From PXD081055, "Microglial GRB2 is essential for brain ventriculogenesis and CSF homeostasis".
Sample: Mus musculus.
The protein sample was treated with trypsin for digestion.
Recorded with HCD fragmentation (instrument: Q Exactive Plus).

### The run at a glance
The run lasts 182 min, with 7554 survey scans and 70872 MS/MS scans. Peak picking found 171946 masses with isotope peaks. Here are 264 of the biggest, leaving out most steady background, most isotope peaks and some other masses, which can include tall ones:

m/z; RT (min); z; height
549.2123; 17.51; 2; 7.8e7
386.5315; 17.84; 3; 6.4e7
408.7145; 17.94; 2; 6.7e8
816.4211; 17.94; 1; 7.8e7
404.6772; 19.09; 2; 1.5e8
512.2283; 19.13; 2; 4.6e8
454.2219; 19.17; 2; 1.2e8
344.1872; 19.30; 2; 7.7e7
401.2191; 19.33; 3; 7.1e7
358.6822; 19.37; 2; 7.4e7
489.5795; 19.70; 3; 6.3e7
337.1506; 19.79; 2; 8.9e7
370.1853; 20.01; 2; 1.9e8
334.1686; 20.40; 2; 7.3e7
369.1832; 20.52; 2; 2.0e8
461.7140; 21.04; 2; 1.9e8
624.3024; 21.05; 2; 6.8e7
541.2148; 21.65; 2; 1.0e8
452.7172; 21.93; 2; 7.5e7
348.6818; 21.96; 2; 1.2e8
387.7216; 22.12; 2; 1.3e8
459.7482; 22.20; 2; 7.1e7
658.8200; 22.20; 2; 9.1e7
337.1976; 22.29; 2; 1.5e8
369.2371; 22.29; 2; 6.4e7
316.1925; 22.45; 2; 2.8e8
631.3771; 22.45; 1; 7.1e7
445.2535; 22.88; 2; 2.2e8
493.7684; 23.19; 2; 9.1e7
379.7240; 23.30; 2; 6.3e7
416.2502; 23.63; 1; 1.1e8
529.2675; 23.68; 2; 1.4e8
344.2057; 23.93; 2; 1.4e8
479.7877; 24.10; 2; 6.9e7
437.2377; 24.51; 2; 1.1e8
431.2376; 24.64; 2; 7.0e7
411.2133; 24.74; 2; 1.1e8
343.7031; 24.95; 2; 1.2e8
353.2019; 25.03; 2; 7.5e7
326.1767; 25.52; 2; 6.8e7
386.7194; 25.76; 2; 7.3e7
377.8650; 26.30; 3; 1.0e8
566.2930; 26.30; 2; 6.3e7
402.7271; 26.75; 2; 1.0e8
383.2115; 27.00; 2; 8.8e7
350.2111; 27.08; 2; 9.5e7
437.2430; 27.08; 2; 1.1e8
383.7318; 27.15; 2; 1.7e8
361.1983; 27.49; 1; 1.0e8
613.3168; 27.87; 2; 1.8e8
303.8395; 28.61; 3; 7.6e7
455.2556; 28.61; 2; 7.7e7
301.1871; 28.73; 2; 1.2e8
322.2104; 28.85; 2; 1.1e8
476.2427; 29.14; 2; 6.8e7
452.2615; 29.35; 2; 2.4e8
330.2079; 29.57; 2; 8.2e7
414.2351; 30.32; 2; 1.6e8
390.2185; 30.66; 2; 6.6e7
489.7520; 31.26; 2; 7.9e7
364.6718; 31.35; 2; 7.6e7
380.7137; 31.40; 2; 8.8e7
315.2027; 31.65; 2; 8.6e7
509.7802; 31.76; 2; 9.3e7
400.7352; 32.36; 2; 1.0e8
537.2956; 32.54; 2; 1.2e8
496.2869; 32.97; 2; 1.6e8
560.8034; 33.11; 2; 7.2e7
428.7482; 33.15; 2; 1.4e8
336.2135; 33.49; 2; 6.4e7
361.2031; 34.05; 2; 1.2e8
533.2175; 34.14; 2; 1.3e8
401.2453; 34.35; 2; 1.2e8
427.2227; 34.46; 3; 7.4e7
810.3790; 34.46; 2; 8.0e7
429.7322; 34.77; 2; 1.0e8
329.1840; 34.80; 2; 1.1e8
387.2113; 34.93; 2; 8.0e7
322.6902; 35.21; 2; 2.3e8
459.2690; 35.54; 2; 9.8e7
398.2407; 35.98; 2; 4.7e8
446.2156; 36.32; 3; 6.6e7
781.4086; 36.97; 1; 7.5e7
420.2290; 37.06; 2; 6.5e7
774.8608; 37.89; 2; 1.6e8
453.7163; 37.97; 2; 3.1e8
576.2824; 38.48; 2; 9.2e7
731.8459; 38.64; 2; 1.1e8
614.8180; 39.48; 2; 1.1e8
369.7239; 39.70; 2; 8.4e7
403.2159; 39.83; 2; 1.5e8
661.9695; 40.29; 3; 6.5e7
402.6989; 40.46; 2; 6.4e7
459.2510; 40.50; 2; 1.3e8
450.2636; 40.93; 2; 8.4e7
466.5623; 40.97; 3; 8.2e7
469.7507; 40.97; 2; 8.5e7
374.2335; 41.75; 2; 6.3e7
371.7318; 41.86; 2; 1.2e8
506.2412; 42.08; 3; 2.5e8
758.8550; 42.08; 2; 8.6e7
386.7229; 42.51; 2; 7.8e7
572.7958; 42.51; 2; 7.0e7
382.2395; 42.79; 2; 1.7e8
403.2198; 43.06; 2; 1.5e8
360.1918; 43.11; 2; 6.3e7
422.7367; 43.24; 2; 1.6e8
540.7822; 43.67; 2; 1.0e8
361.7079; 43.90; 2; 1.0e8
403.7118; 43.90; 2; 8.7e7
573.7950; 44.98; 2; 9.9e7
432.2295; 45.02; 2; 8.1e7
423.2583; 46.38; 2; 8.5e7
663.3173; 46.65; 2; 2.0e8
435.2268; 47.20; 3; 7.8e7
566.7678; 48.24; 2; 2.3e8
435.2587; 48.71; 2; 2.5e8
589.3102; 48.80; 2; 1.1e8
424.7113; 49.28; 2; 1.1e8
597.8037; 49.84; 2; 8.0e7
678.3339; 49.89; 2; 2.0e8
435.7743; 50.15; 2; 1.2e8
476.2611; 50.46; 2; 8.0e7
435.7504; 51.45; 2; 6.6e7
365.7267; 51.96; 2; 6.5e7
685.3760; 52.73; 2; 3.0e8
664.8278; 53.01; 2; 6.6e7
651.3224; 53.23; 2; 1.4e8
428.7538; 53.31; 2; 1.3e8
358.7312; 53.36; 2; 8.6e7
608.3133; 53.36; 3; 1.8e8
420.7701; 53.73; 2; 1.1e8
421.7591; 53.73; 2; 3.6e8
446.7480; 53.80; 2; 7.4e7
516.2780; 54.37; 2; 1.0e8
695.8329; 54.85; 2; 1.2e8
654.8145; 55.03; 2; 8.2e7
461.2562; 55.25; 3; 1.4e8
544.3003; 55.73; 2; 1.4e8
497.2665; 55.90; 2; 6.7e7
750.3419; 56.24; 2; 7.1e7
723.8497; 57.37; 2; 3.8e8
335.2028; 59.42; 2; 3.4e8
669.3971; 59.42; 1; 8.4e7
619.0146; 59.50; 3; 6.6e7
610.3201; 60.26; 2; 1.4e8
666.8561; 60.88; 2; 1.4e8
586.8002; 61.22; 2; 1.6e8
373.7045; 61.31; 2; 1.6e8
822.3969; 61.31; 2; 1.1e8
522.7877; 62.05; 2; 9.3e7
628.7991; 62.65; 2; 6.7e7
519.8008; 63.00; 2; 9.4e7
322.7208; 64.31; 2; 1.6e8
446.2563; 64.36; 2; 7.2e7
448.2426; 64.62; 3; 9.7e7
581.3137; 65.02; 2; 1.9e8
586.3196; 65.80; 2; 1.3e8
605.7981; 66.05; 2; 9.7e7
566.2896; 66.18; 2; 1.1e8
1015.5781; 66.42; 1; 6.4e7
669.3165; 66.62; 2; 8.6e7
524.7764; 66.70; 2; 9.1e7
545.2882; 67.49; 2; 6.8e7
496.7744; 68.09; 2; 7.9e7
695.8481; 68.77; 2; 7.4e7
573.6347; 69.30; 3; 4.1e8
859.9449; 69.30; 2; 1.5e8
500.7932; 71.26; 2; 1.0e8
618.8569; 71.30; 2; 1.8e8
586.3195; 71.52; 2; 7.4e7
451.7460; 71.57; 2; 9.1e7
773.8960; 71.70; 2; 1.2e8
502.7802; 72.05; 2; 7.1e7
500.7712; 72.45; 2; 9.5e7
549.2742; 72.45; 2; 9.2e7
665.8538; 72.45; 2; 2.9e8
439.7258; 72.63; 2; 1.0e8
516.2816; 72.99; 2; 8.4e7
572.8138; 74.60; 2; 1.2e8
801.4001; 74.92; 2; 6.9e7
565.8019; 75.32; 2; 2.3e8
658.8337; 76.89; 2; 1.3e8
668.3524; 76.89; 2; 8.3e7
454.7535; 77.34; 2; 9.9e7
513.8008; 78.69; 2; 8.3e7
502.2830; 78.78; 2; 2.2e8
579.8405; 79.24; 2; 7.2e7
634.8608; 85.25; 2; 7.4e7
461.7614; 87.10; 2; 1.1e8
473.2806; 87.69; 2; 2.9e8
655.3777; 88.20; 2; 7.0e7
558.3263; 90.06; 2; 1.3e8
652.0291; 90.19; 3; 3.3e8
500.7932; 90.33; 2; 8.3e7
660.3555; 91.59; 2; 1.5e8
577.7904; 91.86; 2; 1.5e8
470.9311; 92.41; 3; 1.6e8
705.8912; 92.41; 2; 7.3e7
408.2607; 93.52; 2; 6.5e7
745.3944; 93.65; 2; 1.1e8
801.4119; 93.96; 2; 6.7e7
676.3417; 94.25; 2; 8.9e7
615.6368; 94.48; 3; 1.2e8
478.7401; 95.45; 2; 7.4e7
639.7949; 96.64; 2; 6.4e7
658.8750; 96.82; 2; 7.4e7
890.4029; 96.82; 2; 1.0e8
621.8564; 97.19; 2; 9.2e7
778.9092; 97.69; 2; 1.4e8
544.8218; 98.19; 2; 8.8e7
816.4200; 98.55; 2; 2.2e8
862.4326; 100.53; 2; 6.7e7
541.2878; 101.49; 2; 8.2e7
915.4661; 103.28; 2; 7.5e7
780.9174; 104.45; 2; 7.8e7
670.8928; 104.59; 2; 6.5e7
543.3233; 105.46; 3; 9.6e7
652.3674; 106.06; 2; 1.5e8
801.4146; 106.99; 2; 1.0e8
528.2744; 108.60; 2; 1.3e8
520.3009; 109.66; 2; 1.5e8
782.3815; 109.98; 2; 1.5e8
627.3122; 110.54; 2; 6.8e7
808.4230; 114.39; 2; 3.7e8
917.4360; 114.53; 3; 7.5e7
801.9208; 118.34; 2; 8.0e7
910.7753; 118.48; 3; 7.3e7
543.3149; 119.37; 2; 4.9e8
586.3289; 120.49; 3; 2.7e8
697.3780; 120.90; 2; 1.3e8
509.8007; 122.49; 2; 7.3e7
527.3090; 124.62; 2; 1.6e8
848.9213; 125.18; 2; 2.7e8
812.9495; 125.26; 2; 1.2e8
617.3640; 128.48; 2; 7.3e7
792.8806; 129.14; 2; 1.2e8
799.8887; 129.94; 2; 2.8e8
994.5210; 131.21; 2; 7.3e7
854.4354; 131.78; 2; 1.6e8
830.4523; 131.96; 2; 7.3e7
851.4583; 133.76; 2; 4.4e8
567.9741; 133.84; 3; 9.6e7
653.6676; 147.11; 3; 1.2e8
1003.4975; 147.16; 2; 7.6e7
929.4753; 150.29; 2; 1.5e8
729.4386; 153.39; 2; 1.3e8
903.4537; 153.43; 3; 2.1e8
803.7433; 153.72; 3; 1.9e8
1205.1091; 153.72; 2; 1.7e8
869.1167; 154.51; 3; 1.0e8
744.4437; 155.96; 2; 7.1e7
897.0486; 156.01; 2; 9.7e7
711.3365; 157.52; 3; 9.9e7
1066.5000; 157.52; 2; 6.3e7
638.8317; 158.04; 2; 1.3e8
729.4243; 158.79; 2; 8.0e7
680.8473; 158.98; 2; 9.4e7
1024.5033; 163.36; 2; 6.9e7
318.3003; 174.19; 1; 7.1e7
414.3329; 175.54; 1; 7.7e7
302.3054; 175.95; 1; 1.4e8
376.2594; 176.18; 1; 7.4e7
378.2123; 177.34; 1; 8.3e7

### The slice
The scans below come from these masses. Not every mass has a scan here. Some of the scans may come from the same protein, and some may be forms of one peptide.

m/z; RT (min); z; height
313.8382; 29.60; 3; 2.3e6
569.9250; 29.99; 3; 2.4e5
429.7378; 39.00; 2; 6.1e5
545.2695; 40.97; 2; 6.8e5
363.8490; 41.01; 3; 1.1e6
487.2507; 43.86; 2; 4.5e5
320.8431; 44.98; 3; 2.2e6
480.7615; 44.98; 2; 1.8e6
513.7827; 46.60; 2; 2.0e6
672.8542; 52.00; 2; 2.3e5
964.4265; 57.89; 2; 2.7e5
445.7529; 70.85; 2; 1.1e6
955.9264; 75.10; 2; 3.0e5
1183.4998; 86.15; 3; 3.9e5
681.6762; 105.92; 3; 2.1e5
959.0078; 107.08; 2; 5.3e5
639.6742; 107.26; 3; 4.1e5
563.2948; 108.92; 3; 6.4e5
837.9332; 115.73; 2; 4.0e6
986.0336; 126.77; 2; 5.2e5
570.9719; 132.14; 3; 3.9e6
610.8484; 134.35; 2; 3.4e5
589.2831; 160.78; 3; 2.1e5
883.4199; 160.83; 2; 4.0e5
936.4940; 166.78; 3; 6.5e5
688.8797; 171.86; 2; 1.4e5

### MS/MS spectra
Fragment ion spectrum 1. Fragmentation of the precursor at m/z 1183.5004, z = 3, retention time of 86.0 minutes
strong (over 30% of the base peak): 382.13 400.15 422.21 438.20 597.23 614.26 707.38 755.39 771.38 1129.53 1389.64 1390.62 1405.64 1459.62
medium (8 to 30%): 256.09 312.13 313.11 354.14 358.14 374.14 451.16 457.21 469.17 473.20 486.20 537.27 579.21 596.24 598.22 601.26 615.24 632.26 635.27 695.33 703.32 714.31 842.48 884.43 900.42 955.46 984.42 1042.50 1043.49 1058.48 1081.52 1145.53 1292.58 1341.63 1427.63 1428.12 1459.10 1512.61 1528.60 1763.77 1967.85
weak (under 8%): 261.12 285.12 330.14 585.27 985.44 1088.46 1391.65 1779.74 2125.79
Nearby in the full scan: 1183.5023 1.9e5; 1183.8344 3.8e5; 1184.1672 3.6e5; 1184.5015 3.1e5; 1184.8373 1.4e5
Match: QGSGSSQPM(ox)EVQEGYGFGSDDPYSSAEPHVSGMK, probability 90%
Fragment annotation:
422.21  y4
755.39  y7
884.43  y8
955.46  y9
1042.50  y10
1129.53  y11
1292.58  y12
1389.64  y13
695.33  y13++
1763.77  y17
1967.85  y19
984.42  y19++
1459.10  y27++
330.14  b4
632.26  b7
261.12  y2-NH3
256.09  b3-NH3
312.13  b4-H2O
313.11  b4-NH3
400.15  b5-NH3
486.20  b6-H2O
614.26  b7-H2O
615.24  b7-NH3
374.14  internal PM(ox)E
473.20  internal PM(ox)EV
601.26  internal PM(ox)EVQ
635.27  internal PYSSAE

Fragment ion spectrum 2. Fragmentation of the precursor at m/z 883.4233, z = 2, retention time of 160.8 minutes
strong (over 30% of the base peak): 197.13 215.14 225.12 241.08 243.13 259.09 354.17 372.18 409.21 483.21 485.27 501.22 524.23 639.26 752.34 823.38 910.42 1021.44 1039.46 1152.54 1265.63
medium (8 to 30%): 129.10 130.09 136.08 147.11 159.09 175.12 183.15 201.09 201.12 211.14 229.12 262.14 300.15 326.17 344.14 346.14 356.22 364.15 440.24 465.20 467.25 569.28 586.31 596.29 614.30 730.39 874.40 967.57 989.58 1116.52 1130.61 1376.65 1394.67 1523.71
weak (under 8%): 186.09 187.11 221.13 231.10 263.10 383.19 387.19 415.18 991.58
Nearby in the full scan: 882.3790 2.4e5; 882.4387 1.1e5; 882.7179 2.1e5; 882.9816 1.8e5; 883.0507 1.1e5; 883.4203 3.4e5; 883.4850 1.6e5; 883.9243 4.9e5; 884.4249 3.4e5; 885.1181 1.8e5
Match: ELEELLESALDDFDK, probability 99%
Fragment annotation:
147.11  y1
262.14  y2
409.21  y3
524.23  y4
639.26  y5
752.34  y6
823.38  y7
910.42  y8
1039.46  y9
1152.54  y10
1265.63  y11
1394.67  y12
1523.71  y13
243.13  b2
372.18  b3
501.22  b4
614.30  b5
129.10  y1-H2O
130.09  y1-NH3
1021.44  y9-H2O
1376.65  y12-H2O
225.12  b2-H2O
354.17  b3-H2O
483.21  b4-H2O
596.29  b5-H2O
215.14  a2
586.31  a5
201.12  internal LD-CO
229.12  internal LD
231.10  internal EE-CO
241.08  internal EE-H2O
259.09  internal EE
263.10  internal DF
300.15  internal ALD
344.14  internal LDD
356.22  internal ELL
387.19  internal SALD
415.18  internal ALDD

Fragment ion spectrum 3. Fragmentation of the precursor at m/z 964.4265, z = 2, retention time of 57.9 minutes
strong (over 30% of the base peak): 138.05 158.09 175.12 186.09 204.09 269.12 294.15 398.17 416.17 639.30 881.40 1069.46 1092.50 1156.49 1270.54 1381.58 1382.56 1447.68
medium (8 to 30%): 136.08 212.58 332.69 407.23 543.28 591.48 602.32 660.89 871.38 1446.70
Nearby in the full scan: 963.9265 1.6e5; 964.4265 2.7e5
Match: NATELQNSGMSEEELM(ox)K at M+1, probability 99%
Fragment annotation:
294.15  y2
407.23  y3
881.40  y7
1069.46  y9
1156.49  y10
1270.54  y11
871.38  y15++
186.09  b2
416.17  b4
1092.50  y10-CH4SO
1381.58  y12-NH3
1447.68  y13-CH4SO
269.12  b3-H2O
398.17  b4-H2O
639.30  b6-H2O
158.09  a2

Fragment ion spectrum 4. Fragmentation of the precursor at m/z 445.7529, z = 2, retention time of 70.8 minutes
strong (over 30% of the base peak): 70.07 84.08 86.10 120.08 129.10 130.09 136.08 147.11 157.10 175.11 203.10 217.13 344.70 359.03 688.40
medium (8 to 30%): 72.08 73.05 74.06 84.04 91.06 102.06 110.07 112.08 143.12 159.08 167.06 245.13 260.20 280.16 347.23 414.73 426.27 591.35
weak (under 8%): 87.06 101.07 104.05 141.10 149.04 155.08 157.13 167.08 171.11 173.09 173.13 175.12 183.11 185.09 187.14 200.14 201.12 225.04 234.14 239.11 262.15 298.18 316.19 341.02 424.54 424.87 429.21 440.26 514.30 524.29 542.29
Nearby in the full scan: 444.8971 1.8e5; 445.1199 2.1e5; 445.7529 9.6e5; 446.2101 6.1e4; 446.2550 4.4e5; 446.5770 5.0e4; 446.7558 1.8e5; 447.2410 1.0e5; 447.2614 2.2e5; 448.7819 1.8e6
Match: TTPFPSLK, probability 98%
Fragment annotation:
147.11  y1
260.20  y2
347.23  y3
591.35  y5
688.40  y6
344.70  y6++
203.10  b2
129.10  y1-H2O
130.09  y1-NH3
426.27  y4-H2O
185.09  b2-H2O
429.21  b4-H2O
74.06  a1
175.11  a2
173.13  internal SL-CO
183.11  internal SL-H2O
201.12  internal SL
217.13  internal PF-CO
245.13  internal PF
280.16  internal PSL-H2O
298.18  internal PSL
542.29  internal PFPSL
70.07  imm. P
84.08  imm. K-NH3
86.10  imm. L/I
120.08  imm. F

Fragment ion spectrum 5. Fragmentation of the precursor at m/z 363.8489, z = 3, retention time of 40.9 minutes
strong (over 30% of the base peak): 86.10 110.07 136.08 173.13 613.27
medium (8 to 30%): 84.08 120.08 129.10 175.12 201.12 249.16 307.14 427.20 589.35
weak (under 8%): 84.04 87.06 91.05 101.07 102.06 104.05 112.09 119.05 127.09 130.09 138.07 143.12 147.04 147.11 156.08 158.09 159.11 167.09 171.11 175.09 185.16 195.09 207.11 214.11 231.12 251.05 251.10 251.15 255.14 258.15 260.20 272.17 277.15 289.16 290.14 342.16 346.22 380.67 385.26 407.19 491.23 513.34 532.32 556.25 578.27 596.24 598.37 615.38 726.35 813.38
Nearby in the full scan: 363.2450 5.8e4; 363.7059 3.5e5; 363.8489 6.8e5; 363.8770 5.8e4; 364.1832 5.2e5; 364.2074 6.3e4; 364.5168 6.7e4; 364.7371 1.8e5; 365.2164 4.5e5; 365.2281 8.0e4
Match: YLSLGEHDR, probability 99%
Fragment annotation:
175.12  y1
290.14  y2
427.20  y3
214.11  y3++
556.25  y4
613.27  y5
307.14  y5++
726.35  y6
813.38  y7
407.19  y7++
277.15  b2
158.09  y1-NH3
596.24  y5-NH3
249.16  a2
143.12  internal LG-CO
171.11  internal LG
173.13  internal LS-CO
201.12  internal LS
258.15  internal SLG
84.04  imm. E-H2O
86.10  imm. L/I
102.06  imm. E
110.07  imm. H
112.09  imm. R-NH3
136.08  imm. Y

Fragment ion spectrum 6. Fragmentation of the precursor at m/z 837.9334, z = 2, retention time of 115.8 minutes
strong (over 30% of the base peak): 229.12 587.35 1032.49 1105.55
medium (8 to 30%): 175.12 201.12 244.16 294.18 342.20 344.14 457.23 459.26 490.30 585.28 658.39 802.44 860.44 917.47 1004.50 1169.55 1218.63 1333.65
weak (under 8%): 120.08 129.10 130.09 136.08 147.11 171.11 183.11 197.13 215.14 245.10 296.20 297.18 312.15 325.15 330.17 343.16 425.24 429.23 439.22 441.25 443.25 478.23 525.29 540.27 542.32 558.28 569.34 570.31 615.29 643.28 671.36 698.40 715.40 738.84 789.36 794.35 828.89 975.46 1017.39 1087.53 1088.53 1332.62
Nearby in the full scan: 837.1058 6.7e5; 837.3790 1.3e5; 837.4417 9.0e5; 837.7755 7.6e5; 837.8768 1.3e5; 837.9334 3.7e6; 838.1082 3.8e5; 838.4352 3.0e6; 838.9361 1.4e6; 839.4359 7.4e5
Match: LDLDLTSDSQPPVFK, probability 99%
Fragment annotation:
147.11  y1
294.18  y2
490.30  y4
587.35  y5
802.44  y7
917.47  y8
1004.50  y9
1105.55  y10
1218.63  y11
1333.65  y12
229.12  b2
342.20  b3
457.23  b4
570.31  b5
671.36  b6
129.10  y1-H2O
130.09  y1-NH3
1087.53  y10-H2O
439.22  b4-H2O
201.12  a2
429.23  a4
542.32  a5
197.13  internal PV
215.14  internal LT
312.15  internal DLT-H2O
330.17  internal DLT
344.14  internal DLD
441.25  internal PPVF
443.25  internal LDLT
120.08  imm. F
1088.53  y10-H2O isotope

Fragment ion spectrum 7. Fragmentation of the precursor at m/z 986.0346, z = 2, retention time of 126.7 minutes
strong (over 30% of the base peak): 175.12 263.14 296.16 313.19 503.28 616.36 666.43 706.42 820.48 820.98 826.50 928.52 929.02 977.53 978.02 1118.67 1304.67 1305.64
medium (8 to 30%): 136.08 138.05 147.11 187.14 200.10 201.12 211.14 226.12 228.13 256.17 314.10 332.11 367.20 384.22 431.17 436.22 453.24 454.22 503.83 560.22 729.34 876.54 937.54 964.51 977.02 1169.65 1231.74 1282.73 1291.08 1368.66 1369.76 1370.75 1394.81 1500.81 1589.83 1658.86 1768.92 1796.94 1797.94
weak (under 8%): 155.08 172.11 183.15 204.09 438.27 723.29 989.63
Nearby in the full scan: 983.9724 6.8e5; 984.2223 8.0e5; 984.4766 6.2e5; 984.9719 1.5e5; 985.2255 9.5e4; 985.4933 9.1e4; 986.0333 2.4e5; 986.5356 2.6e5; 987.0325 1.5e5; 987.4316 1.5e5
Match: QALASMSLNTQPILNLEK, probability 99%
Fragment annotation:
147.11  y1
503.28  y4
616.36  y5
826.50  y7
1169.65  y10
1282.73  y11
1369.76  y12
1500.81  y13
1658.86  y15
200.10  b2
313.19  b3
384.22  b4
937.54  y8-NH3
296.16  b3-NH3
367.20  b4-NH3
453.24  b5-H2O
454.22  b5-NH3
172.11  a2
977.02  precursor-H2O++
256.17  internal ALA
Probably mixed in: DTDVEYLEIARPPLALR (2+, m/z 986.03): y1 175.12, b3 332.11, b4 431.17, b5 560.22, y6 666.43, b16 1796.94

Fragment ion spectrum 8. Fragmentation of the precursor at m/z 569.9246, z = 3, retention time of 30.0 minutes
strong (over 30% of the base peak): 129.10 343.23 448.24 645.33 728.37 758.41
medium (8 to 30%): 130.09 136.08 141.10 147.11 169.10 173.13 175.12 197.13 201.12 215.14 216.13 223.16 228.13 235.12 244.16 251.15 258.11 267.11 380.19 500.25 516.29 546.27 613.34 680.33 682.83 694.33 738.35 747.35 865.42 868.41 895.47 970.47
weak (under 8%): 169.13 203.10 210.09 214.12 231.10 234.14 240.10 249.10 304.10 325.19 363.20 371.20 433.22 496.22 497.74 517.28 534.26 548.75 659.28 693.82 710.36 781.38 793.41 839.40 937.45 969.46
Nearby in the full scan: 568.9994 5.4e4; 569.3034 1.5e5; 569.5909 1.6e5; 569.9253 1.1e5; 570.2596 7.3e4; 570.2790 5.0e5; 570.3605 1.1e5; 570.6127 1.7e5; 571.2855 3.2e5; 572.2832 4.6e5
Match: DGMQPSPHEPPYHSK at M+1, probability 99%
Fragment annotation:
147.11  y1
234.14  y2
371.20  y3
728.37  y6
497.74  y8++
546.27  y9++
304.10  b3
129.10  y1-H2O
130.09  y1-NH3
216.13  y2-H2O
710.36  y6-H2O
839.40  y7-H2O
693.82  y12-NH3++
136.08  imm. Y
694.33  y12-NH3++ isotope

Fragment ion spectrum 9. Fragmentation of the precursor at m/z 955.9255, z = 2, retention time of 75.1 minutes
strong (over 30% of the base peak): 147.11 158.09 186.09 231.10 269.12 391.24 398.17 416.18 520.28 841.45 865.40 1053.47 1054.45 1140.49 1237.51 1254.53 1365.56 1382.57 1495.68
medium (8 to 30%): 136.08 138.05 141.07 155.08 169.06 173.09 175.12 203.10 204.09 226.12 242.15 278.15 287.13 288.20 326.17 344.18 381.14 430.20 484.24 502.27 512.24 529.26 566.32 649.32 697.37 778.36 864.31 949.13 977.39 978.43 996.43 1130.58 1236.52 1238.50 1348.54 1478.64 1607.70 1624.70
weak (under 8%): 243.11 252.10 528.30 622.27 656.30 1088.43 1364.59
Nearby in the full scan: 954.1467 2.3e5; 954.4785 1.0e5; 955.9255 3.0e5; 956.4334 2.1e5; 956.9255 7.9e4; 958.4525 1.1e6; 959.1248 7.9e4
Match: NATELQNSGMSEEELMK, probability 99%
Fragment annotation:
147.11  y1
278.15  y2
391.24  y3
520.28  y4
649.32  y5
778.36  y6
865.40  y7
996.43  y8
1053.47  y9
1140.49  y10
1254.53  y11
1382.57  y12
1495.68  y13
1624.70  y14
186.09  b2
287.13  b3
416.18  b4
529.26  b5
502.27  y4-H2O
978.43  y8-H2O
1236.52  y11-H2O
1237.51  y11-NH3
1364.59  y12-H2O
1365.56  y12-NH3
1478.64  y13-NH3
1607.70  y14-NH3
169.06  b2-NH3
269.12  b3-H2O
398.17  b4-H2O
512.24  b5-NH3
158.09  a2
155.08  internal AT-H2O
173.09  internal AT
203.10  internal TE-CO
231.10  internal TE
242.15  internal LQ
243.11  internal QN
326.17  internal TEL-H2O
344.18  internal TEL

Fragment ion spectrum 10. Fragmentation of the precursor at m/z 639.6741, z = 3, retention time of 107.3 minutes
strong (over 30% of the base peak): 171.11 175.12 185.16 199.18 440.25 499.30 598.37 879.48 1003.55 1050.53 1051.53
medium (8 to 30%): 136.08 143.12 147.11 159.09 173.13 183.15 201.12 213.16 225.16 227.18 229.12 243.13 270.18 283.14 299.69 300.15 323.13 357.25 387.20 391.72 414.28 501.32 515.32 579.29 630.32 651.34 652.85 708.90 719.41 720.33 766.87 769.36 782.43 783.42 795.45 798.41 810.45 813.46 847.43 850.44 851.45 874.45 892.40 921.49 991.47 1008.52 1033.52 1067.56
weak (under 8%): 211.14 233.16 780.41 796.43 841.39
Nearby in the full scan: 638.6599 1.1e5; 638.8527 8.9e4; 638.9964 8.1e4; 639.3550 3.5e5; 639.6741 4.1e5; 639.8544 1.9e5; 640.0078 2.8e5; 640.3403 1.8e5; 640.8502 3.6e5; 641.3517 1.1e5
Match: EPNPPIDEVINTPGVVAR, probability 90%
Fragment annotation:
175.12  y1
501.32  y5
598.37  y6
299.69  y6++
813.46  y8
892.40  b8
991.47  b9
795.45  y8-H2O
796.43  y8-NH3
323.13  b3-H2O
630.32  b6-H2O
Probably mixed in: VAVEPPWPLNR (2+, m/z 639.35): b2 171.11, b3 270.18, y4 499.30, y6 782.43, y7 879.48, y8 1008.52

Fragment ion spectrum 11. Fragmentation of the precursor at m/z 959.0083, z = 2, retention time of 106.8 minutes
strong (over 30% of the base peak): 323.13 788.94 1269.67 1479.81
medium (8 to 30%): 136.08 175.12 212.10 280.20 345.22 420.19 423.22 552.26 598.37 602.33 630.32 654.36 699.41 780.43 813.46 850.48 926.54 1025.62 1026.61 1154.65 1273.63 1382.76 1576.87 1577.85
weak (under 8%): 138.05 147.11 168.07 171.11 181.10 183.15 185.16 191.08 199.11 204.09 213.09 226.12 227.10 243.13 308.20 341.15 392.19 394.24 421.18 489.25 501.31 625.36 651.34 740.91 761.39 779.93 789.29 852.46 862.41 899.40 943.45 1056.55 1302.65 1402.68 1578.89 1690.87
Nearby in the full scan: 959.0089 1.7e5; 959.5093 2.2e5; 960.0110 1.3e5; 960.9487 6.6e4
Same neutral mass as scan 10, at another charge and at about the same time. Shared peaks include that scan's y1, y5, y6 and y8.
Match: EPNPPIDEVINTPGVVAR, probability 99%
Fragment annotation:
175.12  y1
345.22  y3
501.31  y5
598.37  y6
699.41  y7
813.46  y8
926.54  y9
1025.62  y10
1154.65  y11
1269.67  y12
1382.76  y13
1479.81  y14
1576.87  y15
788.94  y15++
227.10  b2
341.15  b3
779.93  y15-H2O++
780.43  y15-NH3++
323.13  b3-H2O
420.19  b4-H2O
421.18  b4-NH3
630.32  b6-H2O
199.11  a2
171.11  internal VA
212.10  internal PN
308.20  internal PPI
423.22  internal PPID
552.26  internal PPIDE
651.34  internal PPIDEV

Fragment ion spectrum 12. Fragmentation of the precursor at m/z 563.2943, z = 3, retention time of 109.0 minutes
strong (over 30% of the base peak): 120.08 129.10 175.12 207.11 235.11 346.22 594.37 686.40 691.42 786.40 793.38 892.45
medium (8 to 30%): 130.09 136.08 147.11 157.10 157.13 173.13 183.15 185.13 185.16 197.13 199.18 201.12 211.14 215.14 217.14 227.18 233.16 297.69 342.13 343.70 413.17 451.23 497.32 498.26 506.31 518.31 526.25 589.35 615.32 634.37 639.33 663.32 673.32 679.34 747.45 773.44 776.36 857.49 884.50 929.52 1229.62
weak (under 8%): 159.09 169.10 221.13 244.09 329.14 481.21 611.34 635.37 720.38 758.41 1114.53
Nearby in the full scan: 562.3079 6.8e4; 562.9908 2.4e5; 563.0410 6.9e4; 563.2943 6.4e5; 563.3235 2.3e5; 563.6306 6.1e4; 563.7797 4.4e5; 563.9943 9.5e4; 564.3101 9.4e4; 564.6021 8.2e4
Match: TDQDSVIGVSPAVMIR, probability 90%
Fragment annotation:
175.12  y1
518.31  y4
589.35  y5
686.40  y6
343.70  y6++
773.44  y7
929.52  y9
Probably mixed in: NQHTLSQPLTDEHLQALFR (4+, m/z 562.79): b4 481.21, y4 506.31, y5 634.37, y6 747.45, y10 1229.62

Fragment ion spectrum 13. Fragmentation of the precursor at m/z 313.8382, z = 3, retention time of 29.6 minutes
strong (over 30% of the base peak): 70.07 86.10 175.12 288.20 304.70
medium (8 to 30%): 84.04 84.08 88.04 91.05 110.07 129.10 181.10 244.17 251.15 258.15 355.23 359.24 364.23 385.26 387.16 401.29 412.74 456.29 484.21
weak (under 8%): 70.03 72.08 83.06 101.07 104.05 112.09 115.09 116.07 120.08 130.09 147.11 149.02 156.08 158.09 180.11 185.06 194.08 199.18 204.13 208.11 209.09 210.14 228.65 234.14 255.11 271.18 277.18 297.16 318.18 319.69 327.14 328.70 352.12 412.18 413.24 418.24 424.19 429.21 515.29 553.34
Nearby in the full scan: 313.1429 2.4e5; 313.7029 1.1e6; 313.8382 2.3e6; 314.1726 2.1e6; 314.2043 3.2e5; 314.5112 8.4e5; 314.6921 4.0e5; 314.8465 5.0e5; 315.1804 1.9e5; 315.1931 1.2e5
Match: DDRPPALR, probability 99%
Fragment annotation:
175.12  y1
288.20  y2
359.24  y3
456.29  y4
228.65  y4++
553.34  y5
277.18  y5++
355.23  y6++
412.74  y7++
387.16  b3
194.08  b3++
484.21  b4
158.09  y1-NH3
271.18  y2-NH3
88.04  a1
70.07  imm. P
86.10  imm. L/I
112.09  imm. R-NH3

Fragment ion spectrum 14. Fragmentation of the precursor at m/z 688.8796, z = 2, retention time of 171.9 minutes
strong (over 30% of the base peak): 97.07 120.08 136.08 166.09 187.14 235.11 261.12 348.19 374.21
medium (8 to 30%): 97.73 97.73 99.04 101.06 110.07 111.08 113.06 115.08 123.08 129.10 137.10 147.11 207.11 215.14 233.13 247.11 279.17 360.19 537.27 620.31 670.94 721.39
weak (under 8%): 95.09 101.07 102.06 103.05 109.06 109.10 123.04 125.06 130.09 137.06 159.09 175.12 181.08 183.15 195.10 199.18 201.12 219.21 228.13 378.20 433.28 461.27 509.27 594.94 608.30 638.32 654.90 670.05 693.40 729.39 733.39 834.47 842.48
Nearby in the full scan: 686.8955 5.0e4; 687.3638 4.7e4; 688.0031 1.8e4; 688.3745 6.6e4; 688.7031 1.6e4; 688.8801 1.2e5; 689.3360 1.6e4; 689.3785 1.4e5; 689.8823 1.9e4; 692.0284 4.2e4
Match: YALLPYLYTLF, probability 99%
Fragment annotation:
166.09  y1
279.17  y2
235.11  b2
348.19  b3
461.27  b4
721.39  b6
207.11  a2
433.28  a4
693.40  a6
360.19  internal LYT-H2O
374.21  internal LPY
378.20  internal LYT
537.27  internal PYLY
638.32  internal PYLYT
120.08  imm. F
136.08  imm. Y

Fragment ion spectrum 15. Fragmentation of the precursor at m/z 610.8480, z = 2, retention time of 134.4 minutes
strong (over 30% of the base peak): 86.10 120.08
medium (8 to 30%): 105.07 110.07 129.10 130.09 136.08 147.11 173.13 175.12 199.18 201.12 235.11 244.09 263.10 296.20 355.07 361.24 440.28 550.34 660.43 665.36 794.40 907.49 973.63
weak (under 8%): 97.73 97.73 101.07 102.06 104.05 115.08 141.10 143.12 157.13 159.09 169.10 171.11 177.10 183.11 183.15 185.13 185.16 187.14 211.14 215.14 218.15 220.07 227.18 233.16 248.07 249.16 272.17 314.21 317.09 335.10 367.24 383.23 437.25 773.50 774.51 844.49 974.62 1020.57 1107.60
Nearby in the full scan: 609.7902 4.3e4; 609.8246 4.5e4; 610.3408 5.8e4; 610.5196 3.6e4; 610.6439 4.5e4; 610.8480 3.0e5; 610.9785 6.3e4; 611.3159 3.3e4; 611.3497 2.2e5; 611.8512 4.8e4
Match: LSLLEDIVYR, probability 99%
Fragment annotation:
175.12  y1
437.25  y3
550.34  y4
665.36  y5
794.40  y6
907.49  y7
1020.57  y8
1107.60  y9
201.12  b2
314.21  b3
183.11  b2-H2O
296.20  b3-H2O
173.13  a2
199.18  internal LL-CO
227.18  internal LL
86.10  imm. L/I
102.06  imm. E
136.08  imm. Y

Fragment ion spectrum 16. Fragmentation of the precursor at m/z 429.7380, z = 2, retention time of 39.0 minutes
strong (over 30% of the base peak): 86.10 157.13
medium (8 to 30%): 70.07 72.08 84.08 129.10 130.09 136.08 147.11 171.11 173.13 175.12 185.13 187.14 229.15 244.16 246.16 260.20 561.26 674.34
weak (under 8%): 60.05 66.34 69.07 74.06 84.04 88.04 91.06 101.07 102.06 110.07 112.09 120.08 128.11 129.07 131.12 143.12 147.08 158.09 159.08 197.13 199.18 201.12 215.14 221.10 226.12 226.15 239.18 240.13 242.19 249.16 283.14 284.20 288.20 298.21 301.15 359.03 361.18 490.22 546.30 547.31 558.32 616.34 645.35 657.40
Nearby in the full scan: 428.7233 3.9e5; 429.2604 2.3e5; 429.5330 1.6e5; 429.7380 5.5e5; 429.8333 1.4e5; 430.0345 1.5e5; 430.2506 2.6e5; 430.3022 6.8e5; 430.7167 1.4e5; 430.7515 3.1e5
Match: ALLAEDAR, probability 99%
Fragment annotation:
175.12  y1
246.16  y2
361.18  y3
490.22  y4
561.26  y5
674.34  y6
185.13  b2
298.21  b3
158.09  y1-NH3
157.13  a2
84.04  imm. E-H2O
86.10  imm. L/I
88.04  imm. D
102.06  imm. E
112.09  imm. R-NH3

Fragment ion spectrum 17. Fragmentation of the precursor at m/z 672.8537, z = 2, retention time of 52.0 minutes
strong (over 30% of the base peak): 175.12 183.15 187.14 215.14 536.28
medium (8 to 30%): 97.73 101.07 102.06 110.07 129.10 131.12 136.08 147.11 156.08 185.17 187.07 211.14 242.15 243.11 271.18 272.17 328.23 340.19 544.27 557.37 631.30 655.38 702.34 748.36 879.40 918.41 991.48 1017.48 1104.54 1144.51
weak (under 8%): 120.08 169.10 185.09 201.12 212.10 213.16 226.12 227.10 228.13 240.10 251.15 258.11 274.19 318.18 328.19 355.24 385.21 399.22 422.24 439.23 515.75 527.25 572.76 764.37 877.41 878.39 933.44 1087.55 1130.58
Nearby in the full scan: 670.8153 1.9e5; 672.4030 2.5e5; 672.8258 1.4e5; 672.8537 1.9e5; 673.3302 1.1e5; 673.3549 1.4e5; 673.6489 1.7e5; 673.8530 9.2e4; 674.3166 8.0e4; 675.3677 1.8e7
Match: TLIVSEASPENGK, probability 99%
Fragment annotation:
147.11  y1
318.18  y3
544.27  y5
631.30  y6
702.34  y7
918.41  y9
1017.48  y10
1130.58  y11
215.14  b2
328.23  b3
129.10  y1-H2O
527.25  y5-NH3
187.14  a2
102.06  imm. E

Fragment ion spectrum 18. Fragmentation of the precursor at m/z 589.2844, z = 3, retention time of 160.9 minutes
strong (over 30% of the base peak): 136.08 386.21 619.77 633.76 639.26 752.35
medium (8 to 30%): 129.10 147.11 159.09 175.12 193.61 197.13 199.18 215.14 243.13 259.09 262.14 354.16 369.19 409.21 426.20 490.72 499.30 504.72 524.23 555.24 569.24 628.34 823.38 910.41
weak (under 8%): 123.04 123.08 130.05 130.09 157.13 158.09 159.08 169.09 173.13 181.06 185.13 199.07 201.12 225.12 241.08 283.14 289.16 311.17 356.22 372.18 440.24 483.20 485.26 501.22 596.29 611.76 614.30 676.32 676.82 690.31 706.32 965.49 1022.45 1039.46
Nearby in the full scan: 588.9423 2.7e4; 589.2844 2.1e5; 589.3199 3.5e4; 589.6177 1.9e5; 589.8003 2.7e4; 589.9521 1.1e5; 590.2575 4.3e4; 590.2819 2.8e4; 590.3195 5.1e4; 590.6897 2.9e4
Same neutral mass as scan 2, at another charge and at about the same time. Recurring here: that scan's y2, y3, y4, y5, y6, y7, y8 and y9.
Match: ELEELLESALDDFDK, probability 99%
Fragment annotation:
147.11  y1
262.14  y2
409.21  y3
524.23  y4
639.26  y5
752.35  y6
823.38  y7
910.41  y8
1039.46  y9
243.13  b2
372.18  b3
501.22  b4
614.30  b5
129.10  y1-H2O
130.09  y1-NH3
225.12  b2-H2O
354.16  b3-H2O
483.20  b4-H2O
596.29  b5-H2O
215.14  a2
356.22  internal ELL
485.26  internal LEEL

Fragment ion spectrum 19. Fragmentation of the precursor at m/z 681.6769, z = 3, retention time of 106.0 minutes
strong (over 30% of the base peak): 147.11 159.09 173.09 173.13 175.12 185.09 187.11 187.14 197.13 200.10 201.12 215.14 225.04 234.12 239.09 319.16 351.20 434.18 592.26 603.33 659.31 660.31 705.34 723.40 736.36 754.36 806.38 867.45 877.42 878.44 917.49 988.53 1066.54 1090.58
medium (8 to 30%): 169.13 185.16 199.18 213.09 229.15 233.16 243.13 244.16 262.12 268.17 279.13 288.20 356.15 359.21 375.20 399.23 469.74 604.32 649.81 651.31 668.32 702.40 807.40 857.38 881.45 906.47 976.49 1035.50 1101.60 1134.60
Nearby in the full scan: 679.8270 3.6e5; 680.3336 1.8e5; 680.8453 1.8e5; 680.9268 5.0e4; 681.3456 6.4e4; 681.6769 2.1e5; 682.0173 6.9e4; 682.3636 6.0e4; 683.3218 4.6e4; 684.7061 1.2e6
Match: ATLSDSEIETNSATSAIFGK at M+1, probability 25%
Fragment annotation:
147.11  y1
351.20  y3
268.17  y5++
723.40  y7
173.09  b2
187.11  y2-NH3

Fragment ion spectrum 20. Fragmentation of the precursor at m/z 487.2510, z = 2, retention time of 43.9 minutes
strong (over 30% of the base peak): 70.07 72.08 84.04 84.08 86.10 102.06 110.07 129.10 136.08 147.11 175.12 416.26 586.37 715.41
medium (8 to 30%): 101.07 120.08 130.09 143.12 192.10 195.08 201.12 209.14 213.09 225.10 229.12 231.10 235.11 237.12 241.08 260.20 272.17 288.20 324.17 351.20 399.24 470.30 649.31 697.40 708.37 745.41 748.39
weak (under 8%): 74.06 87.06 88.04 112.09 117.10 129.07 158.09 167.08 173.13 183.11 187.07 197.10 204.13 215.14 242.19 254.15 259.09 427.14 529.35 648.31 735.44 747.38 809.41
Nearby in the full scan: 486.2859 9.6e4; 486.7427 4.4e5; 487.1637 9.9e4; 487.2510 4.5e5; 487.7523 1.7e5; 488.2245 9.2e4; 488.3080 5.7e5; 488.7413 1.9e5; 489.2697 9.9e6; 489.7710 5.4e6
Match: EEEGIQLR, probability 65% or EEEGLQLR, probability 35%
The sequence fits with Ile and with Leu.
Fragment annotation for the leading candidate:
175.12  y1
288.20  y2
416.26  y3
529.35  y4
586.37  y5
715.41  y6
259.09  b2
158.09  y1-NH3
399.24  y3-NH3
697.40  y6-H2O
241.08  b2-H2O
427.14  b4-H2O
102.06  a1
231.10  a2
84.04  imm. E-H2O
86.10  imm. L/I
101.07  imm. Q
112.09  imm. R-NH3

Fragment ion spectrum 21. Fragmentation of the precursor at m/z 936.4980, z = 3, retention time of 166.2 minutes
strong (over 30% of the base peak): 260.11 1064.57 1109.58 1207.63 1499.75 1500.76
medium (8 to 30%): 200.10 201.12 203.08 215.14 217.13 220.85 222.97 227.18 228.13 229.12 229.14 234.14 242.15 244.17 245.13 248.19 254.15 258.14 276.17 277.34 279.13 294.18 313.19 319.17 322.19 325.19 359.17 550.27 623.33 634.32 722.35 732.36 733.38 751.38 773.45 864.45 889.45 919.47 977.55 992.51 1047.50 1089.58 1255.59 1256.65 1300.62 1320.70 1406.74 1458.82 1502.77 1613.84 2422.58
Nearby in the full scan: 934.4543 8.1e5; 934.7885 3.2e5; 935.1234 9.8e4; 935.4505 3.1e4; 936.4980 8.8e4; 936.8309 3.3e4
Match: AQIQTVIDANM(ox)FPALISILQTAEFR at M+1, probability 85%
Fragment annotation:
322.19  y2
623.33  y5
751.38  y6
864.45  y7
977.55  y8
1064.57  y9
1458.82  y13
200.10  b2
313.19  b3
733.38  y6-H2O

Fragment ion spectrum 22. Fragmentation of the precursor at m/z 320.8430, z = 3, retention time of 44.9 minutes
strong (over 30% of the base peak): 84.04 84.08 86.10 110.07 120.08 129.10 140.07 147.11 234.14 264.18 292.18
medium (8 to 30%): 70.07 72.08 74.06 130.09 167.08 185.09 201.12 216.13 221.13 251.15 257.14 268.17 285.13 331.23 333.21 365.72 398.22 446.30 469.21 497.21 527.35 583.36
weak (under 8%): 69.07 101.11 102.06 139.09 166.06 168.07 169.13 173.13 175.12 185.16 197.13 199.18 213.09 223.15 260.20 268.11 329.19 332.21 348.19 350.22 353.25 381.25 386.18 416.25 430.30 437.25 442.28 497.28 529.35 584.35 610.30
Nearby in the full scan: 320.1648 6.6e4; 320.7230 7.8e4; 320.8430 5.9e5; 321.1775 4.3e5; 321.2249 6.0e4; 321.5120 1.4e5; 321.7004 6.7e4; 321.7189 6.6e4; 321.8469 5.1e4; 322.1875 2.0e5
Match: ETFHLVSK, probability 99%
Fragment annotation:
147.11  y1
74.06  y1++
234.14  y2
333.21  y3
446.30  y4
583.36  y5
292.18  y5++
365.72  y6++
129.10  y1-H2O
130.09  y1-NH3
216.13  y2-H2O
213.09  b2-H2O
610.30  b5-H2O
102.06  a1
223.15  internal HL-CO
251.15  internal HL
257.14  internal FH-CO
285.13  internal FH
350.22  internal HLV
386.18  internal TFH
398.22  internal FHL
437.25  internal HLVS
72.08  imm. V
84.04  imm. E-H2O
84.08  imm. K-NH3
86.10  imm. L/I
101.11  imm. K
110.07  imm. H
120.08  imm. F

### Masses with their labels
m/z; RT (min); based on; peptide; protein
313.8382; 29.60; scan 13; DDRPPALR; Crmp1
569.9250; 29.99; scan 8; DGMQPSPHEPPYHSK at M+1; Sgip1
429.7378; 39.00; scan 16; ALLAEDAR; Tbrg4
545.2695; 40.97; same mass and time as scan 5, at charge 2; YLSLGEHDR; Madd
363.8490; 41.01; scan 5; YLSLGEHDR; Madd
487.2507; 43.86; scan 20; EEEGIQLR (I or L uncertain); Kpna1 (or a close relative)
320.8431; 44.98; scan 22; ETFHLVSK; Ap3s1
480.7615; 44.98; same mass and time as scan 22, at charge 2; ETFHLVSK; Ap3s1
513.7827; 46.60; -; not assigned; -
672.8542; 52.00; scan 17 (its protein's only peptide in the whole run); TLIVSEASPENGK; Gprasp1 (rests on one peptide)
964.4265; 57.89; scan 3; NATELQNSGMSEEELM(ox)K at M+1; Pex19
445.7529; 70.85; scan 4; TTPFPSLK; Madd
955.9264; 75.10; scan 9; NATELQNSGMSEEELMK; Pex19
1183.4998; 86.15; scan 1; QGSGSSQPM(ox)EVQEGYGFGSDDPYSSAEPHVSGMK; Trim28
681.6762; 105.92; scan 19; ATLSDSEIETNSATSAIFGK at M+1 (only a guess); Madd, if the peptide is right
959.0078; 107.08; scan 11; EPNPPIDEVINTPGVVAR; Kpna1
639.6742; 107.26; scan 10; EPNPPIDEVINTPGVVAR; Kpna1
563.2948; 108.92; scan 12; TDQDSVIGVSPAVMIR; Madd
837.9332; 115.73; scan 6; LDLDLTSDSQPPVFK; Trim28
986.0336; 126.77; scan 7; QALASMSLNTQPILNLEK; Madd
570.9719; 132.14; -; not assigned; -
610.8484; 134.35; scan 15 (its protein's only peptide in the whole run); LSLLEDIVYR; Galnt17 (rests on one peptide)
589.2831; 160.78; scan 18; ELEELLESALDDFDK; Pex19
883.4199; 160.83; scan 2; ELEELLESALDDFDK; Pex19
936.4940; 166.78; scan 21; AQIQTVIDANM(ox)FPALISILQTAEFR at M+1; Kpna1
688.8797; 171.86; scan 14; YALLPYLYTLF; Gaa

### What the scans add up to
- Scans 1 and 6: 2 peptides of Transcription intermediary factor 1-beta (Trim28, Q62318). These scans cover residues 436-469 and 493-507 of its 834 residues.
- Scans 2, 3, 9 and 18: 2 peptides of Peroxisomal biogenesis factor 19 (Pex19, Q8VCI5). These scans cover residues 17-31 and 139-155 of its 299 residues.
- Scans 4, 5, 7 and 12: 4 peptides of MAP kinase-activating death domain protein (Madd, Q80U28). These scans cover residues 429-446, 876-883, 1173-1188 and 1348-1356 of its 1577 residues. Scan 19 may belong here too.
- Scans 10, 11, 20 and 21: 3 peptides of Importin subunit alpha-5 (Kpna1, Q60960). These scans cover residues 29-36, 113-130 and 371-395 of its 538 residues. 1 of the peptides could also come from a close relative.